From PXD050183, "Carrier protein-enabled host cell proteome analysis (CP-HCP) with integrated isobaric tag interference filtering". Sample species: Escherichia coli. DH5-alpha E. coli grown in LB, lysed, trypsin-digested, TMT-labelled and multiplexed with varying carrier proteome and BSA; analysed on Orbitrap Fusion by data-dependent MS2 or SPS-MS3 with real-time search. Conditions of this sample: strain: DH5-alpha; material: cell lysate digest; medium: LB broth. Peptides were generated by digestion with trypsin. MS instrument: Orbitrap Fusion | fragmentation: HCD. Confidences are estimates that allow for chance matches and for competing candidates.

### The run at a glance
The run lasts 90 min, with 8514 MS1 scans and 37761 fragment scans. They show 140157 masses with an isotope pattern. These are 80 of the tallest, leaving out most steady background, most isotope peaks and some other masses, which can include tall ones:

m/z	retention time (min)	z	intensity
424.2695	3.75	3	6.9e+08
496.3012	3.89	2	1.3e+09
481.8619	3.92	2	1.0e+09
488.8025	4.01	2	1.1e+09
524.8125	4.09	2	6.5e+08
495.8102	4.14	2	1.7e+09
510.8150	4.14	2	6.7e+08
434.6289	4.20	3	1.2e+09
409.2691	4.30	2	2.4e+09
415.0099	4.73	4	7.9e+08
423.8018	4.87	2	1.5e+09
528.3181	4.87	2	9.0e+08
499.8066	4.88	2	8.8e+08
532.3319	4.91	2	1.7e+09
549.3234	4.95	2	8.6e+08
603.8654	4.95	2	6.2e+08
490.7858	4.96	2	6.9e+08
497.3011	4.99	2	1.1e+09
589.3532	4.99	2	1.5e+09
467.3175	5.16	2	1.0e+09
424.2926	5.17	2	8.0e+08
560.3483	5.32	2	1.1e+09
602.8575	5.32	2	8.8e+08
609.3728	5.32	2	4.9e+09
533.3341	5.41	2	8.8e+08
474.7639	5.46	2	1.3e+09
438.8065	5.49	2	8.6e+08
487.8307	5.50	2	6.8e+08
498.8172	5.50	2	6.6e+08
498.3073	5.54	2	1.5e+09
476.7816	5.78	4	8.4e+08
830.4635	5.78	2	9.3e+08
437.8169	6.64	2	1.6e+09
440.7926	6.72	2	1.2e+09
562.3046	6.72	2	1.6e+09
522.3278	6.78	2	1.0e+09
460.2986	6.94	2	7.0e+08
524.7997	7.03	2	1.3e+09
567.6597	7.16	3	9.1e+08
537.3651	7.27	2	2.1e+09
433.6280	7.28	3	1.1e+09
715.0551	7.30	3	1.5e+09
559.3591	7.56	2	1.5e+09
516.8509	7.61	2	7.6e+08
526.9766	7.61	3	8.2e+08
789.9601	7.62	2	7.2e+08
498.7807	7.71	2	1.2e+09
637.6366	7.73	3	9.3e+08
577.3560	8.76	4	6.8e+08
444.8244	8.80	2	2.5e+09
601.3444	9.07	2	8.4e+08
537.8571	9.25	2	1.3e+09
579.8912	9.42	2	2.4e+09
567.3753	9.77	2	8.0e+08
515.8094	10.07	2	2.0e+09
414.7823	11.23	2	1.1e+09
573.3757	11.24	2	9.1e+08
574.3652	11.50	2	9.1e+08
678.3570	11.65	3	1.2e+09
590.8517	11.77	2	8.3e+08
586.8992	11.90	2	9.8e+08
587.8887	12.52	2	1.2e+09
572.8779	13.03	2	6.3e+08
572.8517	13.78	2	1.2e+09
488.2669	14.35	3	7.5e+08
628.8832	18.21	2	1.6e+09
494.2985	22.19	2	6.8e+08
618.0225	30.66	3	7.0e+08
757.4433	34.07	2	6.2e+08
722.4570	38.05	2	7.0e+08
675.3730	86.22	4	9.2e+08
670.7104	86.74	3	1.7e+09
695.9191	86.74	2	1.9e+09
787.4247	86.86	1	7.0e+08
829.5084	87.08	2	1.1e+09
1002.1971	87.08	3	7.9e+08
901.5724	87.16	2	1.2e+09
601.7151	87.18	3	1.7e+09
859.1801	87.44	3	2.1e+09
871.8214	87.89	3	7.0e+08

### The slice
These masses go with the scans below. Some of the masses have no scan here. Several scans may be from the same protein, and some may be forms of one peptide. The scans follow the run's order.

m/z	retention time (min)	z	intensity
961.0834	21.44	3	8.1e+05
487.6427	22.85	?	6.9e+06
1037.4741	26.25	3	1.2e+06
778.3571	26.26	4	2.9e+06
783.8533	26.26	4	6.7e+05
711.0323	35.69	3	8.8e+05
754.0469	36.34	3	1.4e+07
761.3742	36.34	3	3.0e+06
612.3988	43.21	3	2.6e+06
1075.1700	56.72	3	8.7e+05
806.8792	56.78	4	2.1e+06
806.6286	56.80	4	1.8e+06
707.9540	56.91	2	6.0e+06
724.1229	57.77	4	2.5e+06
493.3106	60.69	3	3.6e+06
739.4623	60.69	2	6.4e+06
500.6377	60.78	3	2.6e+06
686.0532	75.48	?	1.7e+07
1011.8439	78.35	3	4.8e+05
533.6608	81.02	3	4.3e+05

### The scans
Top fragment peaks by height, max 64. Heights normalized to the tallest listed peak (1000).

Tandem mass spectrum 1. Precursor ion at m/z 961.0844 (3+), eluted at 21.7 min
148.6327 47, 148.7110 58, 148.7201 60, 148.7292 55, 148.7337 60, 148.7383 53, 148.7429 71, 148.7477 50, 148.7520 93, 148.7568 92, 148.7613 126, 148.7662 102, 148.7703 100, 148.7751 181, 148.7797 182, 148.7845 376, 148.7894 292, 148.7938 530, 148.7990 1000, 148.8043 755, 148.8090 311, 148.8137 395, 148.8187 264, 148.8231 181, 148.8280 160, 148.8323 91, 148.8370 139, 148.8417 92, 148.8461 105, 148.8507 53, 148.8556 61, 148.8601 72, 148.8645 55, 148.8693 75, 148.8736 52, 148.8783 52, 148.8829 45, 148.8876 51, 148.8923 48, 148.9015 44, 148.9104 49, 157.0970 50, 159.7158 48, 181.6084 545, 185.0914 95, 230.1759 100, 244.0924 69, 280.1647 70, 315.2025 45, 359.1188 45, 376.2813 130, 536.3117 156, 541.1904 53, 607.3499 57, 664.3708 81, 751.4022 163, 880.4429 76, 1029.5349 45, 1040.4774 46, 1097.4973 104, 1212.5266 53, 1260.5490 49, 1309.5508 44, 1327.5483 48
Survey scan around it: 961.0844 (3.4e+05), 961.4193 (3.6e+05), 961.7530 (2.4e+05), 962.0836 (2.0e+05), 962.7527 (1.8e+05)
Peaks accounted for:
376.28  y1
536.31  y2
607.35  y3
664.37  y4
751.40  y5
880.44  y6
1040.48  y7
1097.50  y8
1212.53  y9
1327.55  y10
244.09  b3
1309.55  y10-H2O
541.19  b6-H2O
Top candidate: DGAEDAQDDLVPSIQDDGC(cam)ESGAC(cam)K(tmt) (90%)
Source protein: Ribonucleoside-diphosphate reductase 1 subunit alpha (nrdA, P00452)

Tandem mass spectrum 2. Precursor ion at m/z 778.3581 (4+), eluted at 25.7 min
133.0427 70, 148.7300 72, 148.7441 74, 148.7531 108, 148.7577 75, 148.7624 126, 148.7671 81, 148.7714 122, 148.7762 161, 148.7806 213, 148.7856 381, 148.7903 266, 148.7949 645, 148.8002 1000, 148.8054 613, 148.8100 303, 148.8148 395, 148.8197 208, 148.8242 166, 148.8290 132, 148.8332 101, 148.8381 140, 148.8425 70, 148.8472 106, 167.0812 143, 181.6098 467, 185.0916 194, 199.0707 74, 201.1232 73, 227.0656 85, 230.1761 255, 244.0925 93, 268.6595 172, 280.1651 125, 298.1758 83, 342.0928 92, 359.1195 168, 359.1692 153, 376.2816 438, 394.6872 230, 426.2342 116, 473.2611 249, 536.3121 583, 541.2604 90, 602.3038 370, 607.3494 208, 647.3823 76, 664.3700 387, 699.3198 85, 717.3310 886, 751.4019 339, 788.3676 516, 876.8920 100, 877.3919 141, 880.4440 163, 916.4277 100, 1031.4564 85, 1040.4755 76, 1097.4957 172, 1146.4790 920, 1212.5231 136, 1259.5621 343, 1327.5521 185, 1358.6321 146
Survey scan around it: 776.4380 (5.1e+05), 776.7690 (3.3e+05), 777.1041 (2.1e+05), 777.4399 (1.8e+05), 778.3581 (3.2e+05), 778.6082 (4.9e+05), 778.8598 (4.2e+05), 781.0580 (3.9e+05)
Compared with scan 1, the neutral mass is about 229.17 Da heavier. Recurring here: scan 1's y3, y4, y5, y6, y7, y8, y9 and y10. Shifted by that mass: scan 1's b3 to 473.26.
Peaks accounted for:
376.28  y1
536.31  y2
268.66  y2(2+)
607.35  y3
664.37  y4
751.40  y5
880.44  y6
1040.48  y7
1097.50  y8
1212.52  y9
1327.55  y10
876.89  y14(2+)
473.26  b3
602.30  b4
717.33  b5
788.37  b6
916.43  b7
1031.46  b8
1146.48  b9
1259.56  b10
1358.63  b11
699.32  b5-H2O
167.08  internal PS-H2O
185.09  internal PS
201.12  internal SI
244.09  internal QD
280.17  internal PSI-H2O
298.18  internal PSI
359.12  internal QDD
426.23  internal PSIQ
133.04  immonium C(cam)
877.39  y14(2+) 13C
Top candidate: (tmt)-DGAEDAQDDLVPSIQDDGC(cam)ESGAC(cam)K(tmt) (99%)
Source protein: Ribonucleoside-diphosphate reductase 1 subunit alpha (nrdA, P00452)

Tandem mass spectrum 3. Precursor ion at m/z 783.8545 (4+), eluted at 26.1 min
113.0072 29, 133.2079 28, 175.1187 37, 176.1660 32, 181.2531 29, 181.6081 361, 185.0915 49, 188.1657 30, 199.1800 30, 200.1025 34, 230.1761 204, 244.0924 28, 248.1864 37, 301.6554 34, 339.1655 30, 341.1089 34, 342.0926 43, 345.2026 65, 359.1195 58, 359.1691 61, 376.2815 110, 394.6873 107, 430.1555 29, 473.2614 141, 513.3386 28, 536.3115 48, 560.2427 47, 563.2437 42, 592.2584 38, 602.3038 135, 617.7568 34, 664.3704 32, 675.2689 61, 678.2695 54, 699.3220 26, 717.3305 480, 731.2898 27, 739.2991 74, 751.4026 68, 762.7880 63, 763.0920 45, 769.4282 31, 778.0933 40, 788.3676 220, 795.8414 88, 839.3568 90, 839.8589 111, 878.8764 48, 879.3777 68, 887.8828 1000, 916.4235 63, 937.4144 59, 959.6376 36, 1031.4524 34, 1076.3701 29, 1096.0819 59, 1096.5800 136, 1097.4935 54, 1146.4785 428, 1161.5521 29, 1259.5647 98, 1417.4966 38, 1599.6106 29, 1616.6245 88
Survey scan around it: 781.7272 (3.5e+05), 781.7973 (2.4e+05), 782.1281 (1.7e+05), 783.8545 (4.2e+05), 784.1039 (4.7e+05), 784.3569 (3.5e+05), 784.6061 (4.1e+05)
Compared with scan 2, this peptide measures about 21.99 Da heavier. Recurring here: scan 2's b8, b9, b10, y1, y2, y4, y5 and y8. Shifted by that mass, divided by the ion's charge: that scan's y14(2+) to 887.88.
Peaks accounted for:
376.28  y1
536.31  y2
664.37  y4
751.40  y5
1097.49  y8
617.76  y9(2+)
675.27  y10(2+)
739.30  y11(2+)
795.84  y12(2+)
839.36  y13(2+)
887.88  y14(2+)
937.41  y15(2+)
345.20  b1
473.26  b3
602.30  b4
717.33  b5
788.37  b6
916.42  b7
1031.45  b8
1146.48  b9
1259.56  b10
878.88  y14-H2O(2+)
879.38  y14-NH3(2+)
699.32  b5-H2O
185.09  internal PS
200.10  internal AQ
244.09  internal QD
359.12  internal QDD
430.16  internal DAQD
678.27  internal PSIQDD(na)
839.86  y13(2+) 13C
Top candidate: (tmt)-DGAEDAQDDLVPSIQDDGC(cam)ESGAC(cam)K(tmt) plus a sodium ion in place of a proton (+21.982 Da), site not determined (90%)
Source protein: Ribonucleoside-diphosphate reductase 1 subunit alpha (nrdA, P00452)

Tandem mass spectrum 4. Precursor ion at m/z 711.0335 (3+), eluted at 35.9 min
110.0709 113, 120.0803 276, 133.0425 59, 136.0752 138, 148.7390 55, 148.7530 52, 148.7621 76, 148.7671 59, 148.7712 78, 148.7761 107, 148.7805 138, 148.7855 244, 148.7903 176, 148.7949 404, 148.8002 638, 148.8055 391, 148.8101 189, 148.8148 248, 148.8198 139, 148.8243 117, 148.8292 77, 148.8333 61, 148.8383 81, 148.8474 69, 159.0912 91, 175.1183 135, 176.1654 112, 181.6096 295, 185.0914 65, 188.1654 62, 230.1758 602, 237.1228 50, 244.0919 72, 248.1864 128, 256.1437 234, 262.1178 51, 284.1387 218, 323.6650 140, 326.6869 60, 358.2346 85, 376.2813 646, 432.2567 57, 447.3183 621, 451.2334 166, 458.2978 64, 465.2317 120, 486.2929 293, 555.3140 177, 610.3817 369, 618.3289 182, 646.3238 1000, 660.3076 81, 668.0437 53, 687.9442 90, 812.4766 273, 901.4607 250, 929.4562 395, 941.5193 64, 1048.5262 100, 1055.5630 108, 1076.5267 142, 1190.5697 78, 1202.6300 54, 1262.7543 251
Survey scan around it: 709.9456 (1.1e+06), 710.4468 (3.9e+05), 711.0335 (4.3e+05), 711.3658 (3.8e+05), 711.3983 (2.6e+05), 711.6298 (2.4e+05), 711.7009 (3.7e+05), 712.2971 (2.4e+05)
Peaks accounted for:
376.28  y1
447.32  y2
610.38  y3
812.48  y5
941.52  y6
1055.56  y7
1202.63  y8
358.23  b1
486.29  b3
646.32  b4
929.46  b6
1076.53  b7
1190.57  b8
458.30  a3
618.33  a4
901.46  a6
1048.53  a7
120.08  immonium F
133.04  immonium C(cam)
136.08  immonium Y
159.09  immonium W
Top candidate: (tmt)-QGAC(cam)PWFNETTYAK(tmt) (99%)
Source protein: Ribonucleoside-diphosphate reductase 1 subunit alpha (nrdA, P00452)

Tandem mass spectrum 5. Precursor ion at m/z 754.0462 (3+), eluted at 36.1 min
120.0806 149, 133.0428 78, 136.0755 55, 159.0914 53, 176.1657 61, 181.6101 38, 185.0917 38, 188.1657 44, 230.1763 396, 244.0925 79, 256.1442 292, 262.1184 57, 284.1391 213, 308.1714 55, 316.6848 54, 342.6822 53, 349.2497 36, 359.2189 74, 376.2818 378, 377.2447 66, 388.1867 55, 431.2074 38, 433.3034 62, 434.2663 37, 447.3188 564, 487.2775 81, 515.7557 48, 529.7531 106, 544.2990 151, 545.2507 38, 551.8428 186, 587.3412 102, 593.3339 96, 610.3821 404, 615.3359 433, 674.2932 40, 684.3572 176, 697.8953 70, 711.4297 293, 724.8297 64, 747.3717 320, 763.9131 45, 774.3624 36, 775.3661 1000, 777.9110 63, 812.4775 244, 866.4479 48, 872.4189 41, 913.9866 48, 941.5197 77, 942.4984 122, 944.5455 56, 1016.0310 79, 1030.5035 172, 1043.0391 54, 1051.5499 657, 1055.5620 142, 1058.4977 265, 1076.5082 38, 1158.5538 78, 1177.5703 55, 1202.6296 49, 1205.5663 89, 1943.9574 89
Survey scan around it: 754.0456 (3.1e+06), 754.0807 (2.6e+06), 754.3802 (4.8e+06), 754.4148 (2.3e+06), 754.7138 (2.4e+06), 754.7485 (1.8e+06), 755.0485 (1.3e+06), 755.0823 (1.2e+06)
Compared with scan 4, this peptide measures about 129.04 Da heavier. The peaks in common include scan 4's y1, y2, y3, y5, y6, y7 and y8. Moved by the same mass: scan 4's b1 to 487.28 (b2 here), b3 to 615.34 (b4 here), b4 to 775.37 (b5 here), b6 to 1058.50 (b7 here), b7 to 1205.57 (b8 here).
Peaks accounted for:
376.28  y1
447.32  y2
610.38  y3
711.43  y4
812.48  y5
941.52  y6
1055.56  y7
1202.63  y8
359.22  b1
487.28  b2
544.30  b3
615.34  b4
775.37  b5
872.42  b6
1058.50  b7
1205.57  b8
587.34  a4
747.37  a5
1030.50  a7
1177.57  a8
244.09  internal NE
256.14  internal PW-CO
262.12  internal FN
284.14  internal PW
545.25  internal PWFN
120.08  immonium F
133.04  immonium C(cam)
136.08  immonium Y
159.09  immonium W
Top candidate: (tmt)-EQGAC(cam)PWFNETTYAK(tmt) (99%)
Source protein: Ribonucleoside-diphosphate reductase 1 subunit alpha (nrdA, P00452)

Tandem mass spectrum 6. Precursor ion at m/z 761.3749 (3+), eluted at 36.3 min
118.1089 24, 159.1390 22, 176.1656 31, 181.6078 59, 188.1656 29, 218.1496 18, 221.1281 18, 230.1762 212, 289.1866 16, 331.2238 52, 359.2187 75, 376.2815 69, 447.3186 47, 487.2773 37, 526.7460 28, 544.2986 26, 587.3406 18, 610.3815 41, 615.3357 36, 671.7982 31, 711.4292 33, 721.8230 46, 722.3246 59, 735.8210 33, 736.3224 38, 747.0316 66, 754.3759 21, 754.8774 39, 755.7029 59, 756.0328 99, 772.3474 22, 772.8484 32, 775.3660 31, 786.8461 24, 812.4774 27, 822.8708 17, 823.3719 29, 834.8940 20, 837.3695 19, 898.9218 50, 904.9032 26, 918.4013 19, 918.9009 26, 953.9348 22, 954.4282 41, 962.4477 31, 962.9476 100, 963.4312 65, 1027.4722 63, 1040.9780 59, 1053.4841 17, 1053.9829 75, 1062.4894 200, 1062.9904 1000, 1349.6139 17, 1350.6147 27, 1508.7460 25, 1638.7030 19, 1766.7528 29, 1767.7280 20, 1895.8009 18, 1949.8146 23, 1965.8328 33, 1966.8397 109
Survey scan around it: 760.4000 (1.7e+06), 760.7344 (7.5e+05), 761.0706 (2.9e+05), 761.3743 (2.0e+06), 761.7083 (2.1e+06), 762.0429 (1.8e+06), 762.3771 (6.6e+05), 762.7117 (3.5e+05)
Relative to scan 5, the neutral mass is about 21.99 Da heavier. The peaks in common include that scan's b3, b4, b5, y1, y2, y3, y4 and y5.
Peaks accounted for:
376.28  y1
447.32  y2
610.38  y3
711.43  y4
812.48  y5
754.38  y10(2+)
962.45  y14(2+)
359.22  b1
487.28  b2
544.30  b3
615.34  b4
775.37  b5
953.93  y14-NH3(2+)
331.22  a1
587.34  a4
755.70  precursor-NH3(3+)
756.03  precursor-NH3(3+) 13C
954.43  y14-NH3(2+) 13C
Top candidate: (tmt)-EQGAC(cam)PWFNETTYAK(tmt) plus a sodium ion in place of a proton (+21.982 Da), site not determined (90%)
Source protein: Ribonucleoside-diphosphate reductase 1 subunit alpha (nrdA, P00452)

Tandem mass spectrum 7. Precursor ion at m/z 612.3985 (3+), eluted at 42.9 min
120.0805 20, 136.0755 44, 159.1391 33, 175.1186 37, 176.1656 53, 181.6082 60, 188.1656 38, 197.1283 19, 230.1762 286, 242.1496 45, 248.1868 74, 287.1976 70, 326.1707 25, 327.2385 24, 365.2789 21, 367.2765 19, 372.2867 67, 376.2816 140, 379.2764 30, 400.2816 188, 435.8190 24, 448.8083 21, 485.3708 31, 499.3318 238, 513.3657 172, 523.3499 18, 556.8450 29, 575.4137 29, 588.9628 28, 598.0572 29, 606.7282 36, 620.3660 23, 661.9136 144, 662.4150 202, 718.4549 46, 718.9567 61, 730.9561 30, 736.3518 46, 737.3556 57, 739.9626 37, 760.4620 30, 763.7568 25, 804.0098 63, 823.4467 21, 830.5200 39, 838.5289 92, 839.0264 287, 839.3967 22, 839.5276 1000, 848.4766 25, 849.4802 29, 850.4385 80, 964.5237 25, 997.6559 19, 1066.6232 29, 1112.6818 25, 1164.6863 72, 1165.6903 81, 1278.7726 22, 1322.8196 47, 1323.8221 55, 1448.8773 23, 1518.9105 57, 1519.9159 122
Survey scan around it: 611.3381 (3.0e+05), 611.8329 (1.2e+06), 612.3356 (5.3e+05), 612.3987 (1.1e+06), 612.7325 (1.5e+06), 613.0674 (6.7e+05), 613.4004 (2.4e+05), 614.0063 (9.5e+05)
Peaks accounted for:
376.28  y1
367.28  y2(2+)
448.81  y3(2+)
997.66  y4
499.33  y4(2+)
1112.68  y5
556.85  y5(2+)
1322.82  y7
661.91  y7(2+)
718.45  y8(2+)
287.20  b1
400.28  b2
513.37  b3
838.53  b6
372.29  a2
485.37  a3
606.73  precursor-NH3(3+)
136.08  immonium Y
662.42  y7(2+) 13C
718.96  y8(2+) 13C
1323.82  y7 13C
Top candidate: (tmt)-GILPIDTYK(tmt)K(tmt) (99%)
Source protein: Ribonucleoside-diphosphate reductase 1 subunit alpha (nrdA, P00452)

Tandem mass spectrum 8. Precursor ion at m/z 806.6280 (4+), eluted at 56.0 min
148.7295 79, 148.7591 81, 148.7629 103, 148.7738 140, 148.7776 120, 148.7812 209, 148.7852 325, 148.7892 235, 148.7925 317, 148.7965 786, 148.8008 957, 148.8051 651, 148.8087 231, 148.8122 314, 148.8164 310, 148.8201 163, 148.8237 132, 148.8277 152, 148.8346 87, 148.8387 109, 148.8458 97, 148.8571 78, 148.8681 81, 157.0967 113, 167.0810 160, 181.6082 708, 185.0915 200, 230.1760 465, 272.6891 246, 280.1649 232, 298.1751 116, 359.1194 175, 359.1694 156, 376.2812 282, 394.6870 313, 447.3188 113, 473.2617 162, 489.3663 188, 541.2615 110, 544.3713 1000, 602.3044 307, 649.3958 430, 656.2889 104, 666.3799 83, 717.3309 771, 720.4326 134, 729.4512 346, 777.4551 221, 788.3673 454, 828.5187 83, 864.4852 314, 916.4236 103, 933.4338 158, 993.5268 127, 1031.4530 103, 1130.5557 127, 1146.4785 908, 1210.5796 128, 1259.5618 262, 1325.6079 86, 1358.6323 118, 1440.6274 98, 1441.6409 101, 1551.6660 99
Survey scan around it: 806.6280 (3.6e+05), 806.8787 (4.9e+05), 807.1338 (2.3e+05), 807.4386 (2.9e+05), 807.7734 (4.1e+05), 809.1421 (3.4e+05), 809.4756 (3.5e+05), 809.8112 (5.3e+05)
Compared with scan 2, the neutral mass is about 113.08 Da heavier. Shared peaks include that scan's b4, b5, b6, b7, b8, b9, b10 and b11. Moved by the same mass: that scan's y1 to 489.37 (y2 here), y2 to 649.40 (y3 here), y3 to 720.43 (y4 here), y4 to 777.46 (y5 here), y5 to 864.49 (y6 here).
Peaks accounted for:
489.37  y2
649.40  y3
720.43  y4
777.46  y5
864.49  y6
993.53  y7
1210.58  y9
1325.61  y10
1440.63  y11
933.43  y15(2+)
473.26  b3
602.30  b4
717.33  b5
788.37  b6
916.42  b7
1031.45  b8
1146.48  b9
1259.56  b10
1358.63  b11
1551.67  y12-NH3
280.16  internal PSI-H2O
298.18  internal PSI
359.12  internal QDD
541.26  internal PSIQD
656.29  internal PSIQDD
1441.64  y11 13C
Top candidate: (tmt)-DGAEDAQDDLVPSIQDDGC(cam)ESGAC(cam)K(tmt)I (99%)
Source protein: Ribonucleoside-diphosphate reductase 1 subunit alpha (nrdA, P00452)

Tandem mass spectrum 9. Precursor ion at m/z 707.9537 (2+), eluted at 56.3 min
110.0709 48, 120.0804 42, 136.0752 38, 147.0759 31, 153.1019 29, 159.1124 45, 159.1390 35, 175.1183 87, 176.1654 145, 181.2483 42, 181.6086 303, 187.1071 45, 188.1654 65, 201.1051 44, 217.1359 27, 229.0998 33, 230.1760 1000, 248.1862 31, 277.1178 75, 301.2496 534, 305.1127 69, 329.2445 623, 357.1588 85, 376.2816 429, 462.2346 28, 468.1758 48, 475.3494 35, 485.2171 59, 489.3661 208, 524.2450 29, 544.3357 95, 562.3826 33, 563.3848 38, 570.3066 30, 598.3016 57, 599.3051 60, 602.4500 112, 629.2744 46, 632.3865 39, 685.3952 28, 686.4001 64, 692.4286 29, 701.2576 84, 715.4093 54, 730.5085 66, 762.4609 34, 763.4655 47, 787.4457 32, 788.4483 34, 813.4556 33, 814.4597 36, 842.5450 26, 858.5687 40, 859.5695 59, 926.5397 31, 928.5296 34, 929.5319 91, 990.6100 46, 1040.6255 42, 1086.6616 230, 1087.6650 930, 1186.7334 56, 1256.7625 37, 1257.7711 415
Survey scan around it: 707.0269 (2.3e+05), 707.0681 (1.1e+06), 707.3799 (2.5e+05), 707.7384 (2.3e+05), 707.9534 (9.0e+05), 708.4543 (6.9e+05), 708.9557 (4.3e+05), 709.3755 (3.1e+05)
Peaks accounted for:
376.28  y1
489.37  y2
602.45  y3
730.51  y4
858.57  y5
1086.66  y7
329.24  b1
685.40  b4
813.46  b5
926.54  b6
301.25  a1
Top candidate: (tmt)-VPMQQLLK(tmt) (99%)
Source protein: Ribonucleoside-diphosphate reductase 1 subunit alpha (nrdA, P00452)

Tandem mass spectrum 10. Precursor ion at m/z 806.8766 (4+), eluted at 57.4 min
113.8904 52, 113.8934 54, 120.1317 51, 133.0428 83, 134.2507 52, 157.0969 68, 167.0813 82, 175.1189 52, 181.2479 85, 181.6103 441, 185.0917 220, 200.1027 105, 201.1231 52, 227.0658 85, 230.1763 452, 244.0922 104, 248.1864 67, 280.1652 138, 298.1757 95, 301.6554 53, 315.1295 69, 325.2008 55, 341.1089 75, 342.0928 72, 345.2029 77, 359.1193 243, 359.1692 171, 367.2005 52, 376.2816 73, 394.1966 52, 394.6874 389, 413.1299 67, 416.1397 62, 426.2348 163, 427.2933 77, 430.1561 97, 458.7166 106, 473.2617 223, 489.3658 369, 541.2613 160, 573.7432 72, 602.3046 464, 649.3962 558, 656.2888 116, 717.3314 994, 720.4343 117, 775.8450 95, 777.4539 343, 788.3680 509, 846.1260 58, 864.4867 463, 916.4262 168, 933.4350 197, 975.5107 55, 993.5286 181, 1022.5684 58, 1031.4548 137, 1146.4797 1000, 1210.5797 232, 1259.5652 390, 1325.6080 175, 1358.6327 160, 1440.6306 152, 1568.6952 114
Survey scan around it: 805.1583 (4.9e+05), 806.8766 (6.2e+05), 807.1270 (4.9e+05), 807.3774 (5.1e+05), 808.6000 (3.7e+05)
Peaks accounted for:
489.37  y2
649.40  y3
325.20  y3(2+)
720.43  y4
777.45  y5
864.49  y6
993.53  y7
1210.58  y9
1325.61  y10
1440.63  y11
1568.70  y12
933.44  y15(2+)
345.20  b1
473.26  b3
602.30  b4
717.33  b5
788.37  b6
916.43  b7
1031.45  b8
1146.48  b9
1259.57  b10
1358.63  b11
975.51  y7-H2O
775.85  y12-H2O(2+)
157.10  internal PS-CO
167.08  internal PS-H2O
185.09  internal PS
200.10  internal AQ
201.12  internal SI
244.09  internal QD
280.17  internal PSI-H2O
298.18  internal PSI
315.13  internal DAQ
359.12  internal QDD
426.23  internal PSIQ
430.16  internal DAQD
541.26  internal PSIQD
656.29  internal PSIQDD
133.04  immonium C(cam)
Top candidate: (tmt)-DGAEDAQDDLVPSIQDDGC(cam)ESGAC(cam)K(tmt)I as its M+1 isotope (98%)
Source protein: Ribonucleoside-diphosphate reductase 1 subunit alpha (nrdA, P00452)

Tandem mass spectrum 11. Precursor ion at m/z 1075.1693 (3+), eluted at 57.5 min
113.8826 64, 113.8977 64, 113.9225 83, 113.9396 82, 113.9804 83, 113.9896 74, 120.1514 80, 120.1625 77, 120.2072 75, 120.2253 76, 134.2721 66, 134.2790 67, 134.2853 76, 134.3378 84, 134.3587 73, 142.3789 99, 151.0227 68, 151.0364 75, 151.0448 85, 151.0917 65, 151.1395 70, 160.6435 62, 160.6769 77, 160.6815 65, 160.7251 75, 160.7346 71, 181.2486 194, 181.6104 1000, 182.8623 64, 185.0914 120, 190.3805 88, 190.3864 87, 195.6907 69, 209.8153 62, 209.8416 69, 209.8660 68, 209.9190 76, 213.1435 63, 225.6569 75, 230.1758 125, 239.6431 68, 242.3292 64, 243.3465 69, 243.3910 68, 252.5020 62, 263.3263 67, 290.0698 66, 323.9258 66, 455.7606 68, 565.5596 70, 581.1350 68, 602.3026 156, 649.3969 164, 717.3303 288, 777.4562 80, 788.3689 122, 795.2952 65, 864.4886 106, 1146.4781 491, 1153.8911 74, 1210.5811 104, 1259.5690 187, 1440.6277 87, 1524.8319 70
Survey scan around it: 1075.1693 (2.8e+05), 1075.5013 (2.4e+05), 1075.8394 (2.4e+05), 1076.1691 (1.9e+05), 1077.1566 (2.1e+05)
Same neutral mass as scan 8, in a different charge state, but 2 min later. The peaks in common include scan 8's b6, b9, b10, y3, y5, y6, y9 and y11.
Peaks accounted for:
649.40  y3
777.46  y5
864.49  y6
1210.58  y9
1440.63  y11
602.30  b4
717.33  b5
788.37  b6
1146.48  b9
1259.57  b10
Top candidate: (tmt)-DGAEDAQDDLVPSIQDDGC(cam)ESGAC(cam)K(tmt)I (90%)
Source protein: Ribonucleoside-diphosphate reductase 1 subunit alpha (nrdA, P00452)

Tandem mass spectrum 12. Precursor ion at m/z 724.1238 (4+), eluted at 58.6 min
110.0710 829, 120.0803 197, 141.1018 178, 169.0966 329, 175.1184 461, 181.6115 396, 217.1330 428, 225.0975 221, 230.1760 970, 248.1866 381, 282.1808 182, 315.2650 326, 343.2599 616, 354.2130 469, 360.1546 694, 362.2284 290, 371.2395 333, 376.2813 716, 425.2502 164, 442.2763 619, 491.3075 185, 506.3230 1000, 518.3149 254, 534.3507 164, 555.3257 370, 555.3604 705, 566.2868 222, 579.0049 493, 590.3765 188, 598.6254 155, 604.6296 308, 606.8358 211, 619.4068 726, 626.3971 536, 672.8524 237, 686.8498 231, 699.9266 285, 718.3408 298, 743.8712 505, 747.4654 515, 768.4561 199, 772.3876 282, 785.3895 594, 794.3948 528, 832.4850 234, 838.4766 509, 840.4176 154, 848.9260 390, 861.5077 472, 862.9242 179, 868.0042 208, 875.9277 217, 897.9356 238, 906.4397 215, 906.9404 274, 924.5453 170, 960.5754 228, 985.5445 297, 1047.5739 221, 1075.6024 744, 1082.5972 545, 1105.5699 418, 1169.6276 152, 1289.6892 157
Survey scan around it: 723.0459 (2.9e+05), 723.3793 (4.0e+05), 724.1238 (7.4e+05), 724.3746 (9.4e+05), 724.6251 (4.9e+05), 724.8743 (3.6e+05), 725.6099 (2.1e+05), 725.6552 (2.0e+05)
Peaks accounted for:
175.12  y1
371.24  y3
442.28  y4
555.36  y5
626.40  y6
362.23  y7(2+)
838.48  y8
985.54  y9
1082.60  y10
1169.63  y11
343.26  b1
506.32  b2
619.41  b3
747.47  b4
861.51  b5
960.58  b6
1075.60  b7
606.84  b8(2+)
686.85  b9(2+)
743.87  b10(2+)
794.39  b11(2+)
862.92  b12(2+)
906.44  b13(2+)
604.63  b13(3+)
354.21  y3-NH3
425.25  y4-NH3
1289.69  y12-NH3
785.39  b11-H2O(2+)
897.94  b13-NH3(2+)
315.27  a1
141.10  internal PA-CO
169.10  internal PA
225.10  internal HS
282.18  internal PAI
360.15  internal PFD
110.07  immonium H
120.08  immonium F
906.94  b13(2+) 13C
Top candidate: (tmt)-IYIQNVDHC(cam)NTHSPFDPAIAPVR (99%)
Source protein: Ribonucleoside-diphosphate reductase 1 subunit alpha (nrdA, P00452)

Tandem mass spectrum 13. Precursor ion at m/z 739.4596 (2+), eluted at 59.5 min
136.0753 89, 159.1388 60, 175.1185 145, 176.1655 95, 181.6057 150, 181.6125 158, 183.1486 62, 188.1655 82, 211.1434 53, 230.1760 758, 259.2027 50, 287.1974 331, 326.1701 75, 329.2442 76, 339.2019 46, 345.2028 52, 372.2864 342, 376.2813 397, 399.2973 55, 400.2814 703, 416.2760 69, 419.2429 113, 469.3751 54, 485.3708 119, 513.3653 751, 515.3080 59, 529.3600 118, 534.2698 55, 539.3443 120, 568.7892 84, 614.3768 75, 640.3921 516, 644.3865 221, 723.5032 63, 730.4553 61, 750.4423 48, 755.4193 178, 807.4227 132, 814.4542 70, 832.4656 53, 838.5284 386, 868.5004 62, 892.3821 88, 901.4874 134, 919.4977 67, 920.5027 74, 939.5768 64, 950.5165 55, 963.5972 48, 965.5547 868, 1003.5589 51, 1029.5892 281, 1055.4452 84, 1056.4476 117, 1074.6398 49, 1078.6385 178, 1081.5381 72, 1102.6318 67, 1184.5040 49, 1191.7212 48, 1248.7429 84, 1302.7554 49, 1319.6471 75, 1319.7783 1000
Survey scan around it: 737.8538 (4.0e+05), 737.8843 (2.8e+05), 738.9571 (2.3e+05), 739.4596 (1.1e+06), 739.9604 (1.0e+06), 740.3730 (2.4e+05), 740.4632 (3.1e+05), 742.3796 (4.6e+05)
Against scan 7, the neutral mass is about 357.27 Da lighter. Shared peaks include that scan's b1, b2, b3, b6 and y1. Moved by the same mass: that scan's y4 to 640.39 (y3 here), y5 to 755.42 (y4 here), y7 to 965.55 (y6 here).
Peaks accounted for:
376.28  y1
539.34  y2
640.39  y3
755.42  y4
868.50  y5
965.55  y6
1078.64  y7
1191.72  y8
287.20  b1
400.28  b2
513.37  b3
723.50  b5
838.53  b6
939.58  b7
1102.63  b8
259.20  a1
372.29  a2
485.37  a3
730.46  precursor-H2O(2+)
183.15  internal LP-CO
211.14  internal LP
136.08  immonium Y
Top candidate: (tmt)-GILPIDTYK(tmt) (99%)
Source protein: Ribonucleoside-diphosphate reductase 1 subunit alpha (nrdA, P00452)

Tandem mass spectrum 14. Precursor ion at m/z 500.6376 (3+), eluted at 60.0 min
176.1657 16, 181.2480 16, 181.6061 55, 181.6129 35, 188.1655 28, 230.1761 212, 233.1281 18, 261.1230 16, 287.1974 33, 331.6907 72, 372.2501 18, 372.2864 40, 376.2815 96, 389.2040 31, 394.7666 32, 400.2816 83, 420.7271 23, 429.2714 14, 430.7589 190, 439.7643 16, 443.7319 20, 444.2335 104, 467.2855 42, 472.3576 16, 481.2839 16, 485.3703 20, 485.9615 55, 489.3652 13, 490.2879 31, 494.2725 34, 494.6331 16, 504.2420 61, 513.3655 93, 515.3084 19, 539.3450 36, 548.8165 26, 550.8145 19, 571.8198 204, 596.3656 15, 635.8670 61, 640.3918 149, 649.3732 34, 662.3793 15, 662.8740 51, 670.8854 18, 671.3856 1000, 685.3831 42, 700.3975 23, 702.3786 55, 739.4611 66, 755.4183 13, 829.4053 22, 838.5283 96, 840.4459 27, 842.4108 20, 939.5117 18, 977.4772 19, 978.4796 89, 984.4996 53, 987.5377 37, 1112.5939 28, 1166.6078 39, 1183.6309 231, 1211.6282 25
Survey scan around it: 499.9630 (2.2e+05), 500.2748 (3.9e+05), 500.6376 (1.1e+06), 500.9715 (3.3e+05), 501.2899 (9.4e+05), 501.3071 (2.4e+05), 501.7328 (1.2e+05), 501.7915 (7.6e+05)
Peaks accounted for: -
Top candidate: no peptide assigned

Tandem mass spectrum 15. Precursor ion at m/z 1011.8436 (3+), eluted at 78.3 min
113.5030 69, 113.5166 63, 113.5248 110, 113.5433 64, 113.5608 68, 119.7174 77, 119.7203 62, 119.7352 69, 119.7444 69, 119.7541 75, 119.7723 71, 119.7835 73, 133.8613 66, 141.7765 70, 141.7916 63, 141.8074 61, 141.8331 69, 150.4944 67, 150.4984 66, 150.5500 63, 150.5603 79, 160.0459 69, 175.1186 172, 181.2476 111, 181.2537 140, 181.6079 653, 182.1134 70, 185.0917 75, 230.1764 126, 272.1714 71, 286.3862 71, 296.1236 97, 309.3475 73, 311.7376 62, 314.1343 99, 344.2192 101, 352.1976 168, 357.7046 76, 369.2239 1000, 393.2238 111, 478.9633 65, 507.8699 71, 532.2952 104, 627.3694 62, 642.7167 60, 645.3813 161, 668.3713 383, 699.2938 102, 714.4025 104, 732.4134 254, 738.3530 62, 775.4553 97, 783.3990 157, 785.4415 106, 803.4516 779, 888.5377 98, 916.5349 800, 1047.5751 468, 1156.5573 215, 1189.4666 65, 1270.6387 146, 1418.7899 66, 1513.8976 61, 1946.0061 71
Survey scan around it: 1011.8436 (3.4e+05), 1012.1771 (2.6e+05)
Peaks accounted for:
175.12  y1
272.17  y2
369.22  y3
668.37  y6
783.40  y7
1156.56  y11
344.22  b1
532.30  b3
645.38  b4
732.41  b5
803.45  b6
916.53  b7
1047.58  b8
352.20  y3-NH3
627.37  b4-H2O
714.40  b5-H2O
785.44  b6-H2O
1946.01  b17-H2O
775.46  a6
888.54  a7
185.09  internal PS
296.12  internal PSE-H2O
314.13  internal PSE
Top candidate: (tmt)-NSTLSALMPSETSSQISNATN(deam)GIEPPR as its M+1 isotope (90%)
Source protein: Ribonucleoside-diphosphate reductase 1 subunit alpha (nrdA, P00452)

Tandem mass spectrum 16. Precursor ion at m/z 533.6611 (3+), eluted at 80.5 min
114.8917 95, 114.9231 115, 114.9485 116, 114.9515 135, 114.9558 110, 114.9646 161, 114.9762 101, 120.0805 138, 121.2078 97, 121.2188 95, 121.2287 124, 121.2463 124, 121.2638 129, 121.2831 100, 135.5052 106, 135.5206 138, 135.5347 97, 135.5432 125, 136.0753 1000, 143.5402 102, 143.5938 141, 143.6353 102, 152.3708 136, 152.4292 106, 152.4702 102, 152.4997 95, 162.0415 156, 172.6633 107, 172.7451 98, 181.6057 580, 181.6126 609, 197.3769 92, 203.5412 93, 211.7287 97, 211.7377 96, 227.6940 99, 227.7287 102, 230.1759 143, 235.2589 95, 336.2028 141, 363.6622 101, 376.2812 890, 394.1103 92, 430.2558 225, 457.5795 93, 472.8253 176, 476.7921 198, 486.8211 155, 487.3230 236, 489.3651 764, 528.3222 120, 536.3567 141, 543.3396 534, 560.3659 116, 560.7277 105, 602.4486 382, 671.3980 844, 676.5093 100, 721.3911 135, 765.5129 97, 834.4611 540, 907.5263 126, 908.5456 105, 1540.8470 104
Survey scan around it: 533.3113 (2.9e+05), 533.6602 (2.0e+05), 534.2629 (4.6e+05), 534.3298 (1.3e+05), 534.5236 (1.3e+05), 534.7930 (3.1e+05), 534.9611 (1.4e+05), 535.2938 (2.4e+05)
Peaks accounted for:
376.28  y1
489.37  y2
602.45  y3
765.51  y4
430.26  b2
543.34  b3
671.40  b4
834.46  b5
136.08  immonium Y
Top candidate: (tmt)-EAIQYYLLK(tmt) (99%)
Source protein: Ribonucleoside-diphosphate reductase 1 subunit alpha (nrdA, P00452)

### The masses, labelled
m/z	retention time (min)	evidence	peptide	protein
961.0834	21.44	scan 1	DGAEDAQDDLVPSIQDDGC(cam)ESGAC(cam)K(tmt)	nrdA
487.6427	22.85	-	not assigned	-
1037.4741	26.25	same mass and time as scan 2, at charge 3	(tmt)-DGAEDAQDDLVPSIQDDGC(cam)ESGAC(cam)K(tmt)	nrdA
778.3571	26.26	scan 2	(tmt)-DGAEDAQDDLVPSIQDDGC(cam)ESGAC(cam)K(tmt)	nrdA
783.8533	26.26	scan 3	(tmt)-DGAEDAQDDLVPSIQDDGC(cam)ESGAC(cam)K(tmt) and a sodium ion in place of a proton (+21.982 Da), position not fixed by the fragments	nrdA
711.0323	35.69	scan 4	(tmt)-QGAC(cam)PWFNETTYAK(tmt)	nrdA
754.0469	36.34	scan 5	(tmt)-EQGAC(cam)PWFNETTYAK(tmt)	nrdA
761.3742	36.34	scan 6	(tmt)-EQGAC(cam)PWFNETTYAK(tmt) and a sodium ion in place of a proton (+21.982 Da), position not fixed by the fragments	nrdA
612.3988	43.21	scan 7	(tmt)-GILPIDTYK(tmt)K(tmt)	nrdA
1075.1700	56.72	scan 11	(tmt)-DGAEDAQDDLVPSIQDDGC(cam)ESGAC(cam)K(tmt)I	nrdA
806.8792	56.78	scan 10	(tmt)-DGAEDAQDDLVPSIQDDGC(cam)ESGAC(cam)K(tmt)I as its M+1 isotope	nrdA
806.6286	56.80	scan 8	(tmt)-DGAEDAQDDLVPSIQDDGC(cam)ESGAC(cam)K(tmt)I	nrdA
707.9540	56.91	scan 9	(tmt)-VPMQQLLK(tmt)	nrdA
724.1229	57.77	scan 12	(tmt)-IYIQNVDHC(cam)NTHSPFDPAIAPVR	nrdA
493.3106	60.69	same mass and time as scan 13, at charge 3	(tmt)-GILPIDTYK(tmt)	nrdA
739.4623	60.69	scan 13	(tmt)-GILPIDTYK(tmt)	nrdA
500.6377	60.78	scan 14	not assigned	-
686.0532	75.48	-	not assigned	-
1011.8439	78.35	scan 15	(tmt)-NSTLSALMPSETSSQISNATN(deam)GIEPPR as its M+1 isotope	nrdA
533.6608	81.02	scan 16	(tmt)-EAIQYYLLK(tmt)	nrdA

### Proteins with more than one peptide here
- Scans 1, 2, 3, 4, 5, 6, 7, 8, 9, 10, 11, 12, 13, 15 and 16: 10 peptides of Ribonucleoside-diphosphate reductase 1 subunit alpha (nrdA, P00452). These scans cover residues 412-434, 545-553, 561-585, 613-639, 709-716 and 736-761 of its 761 residues.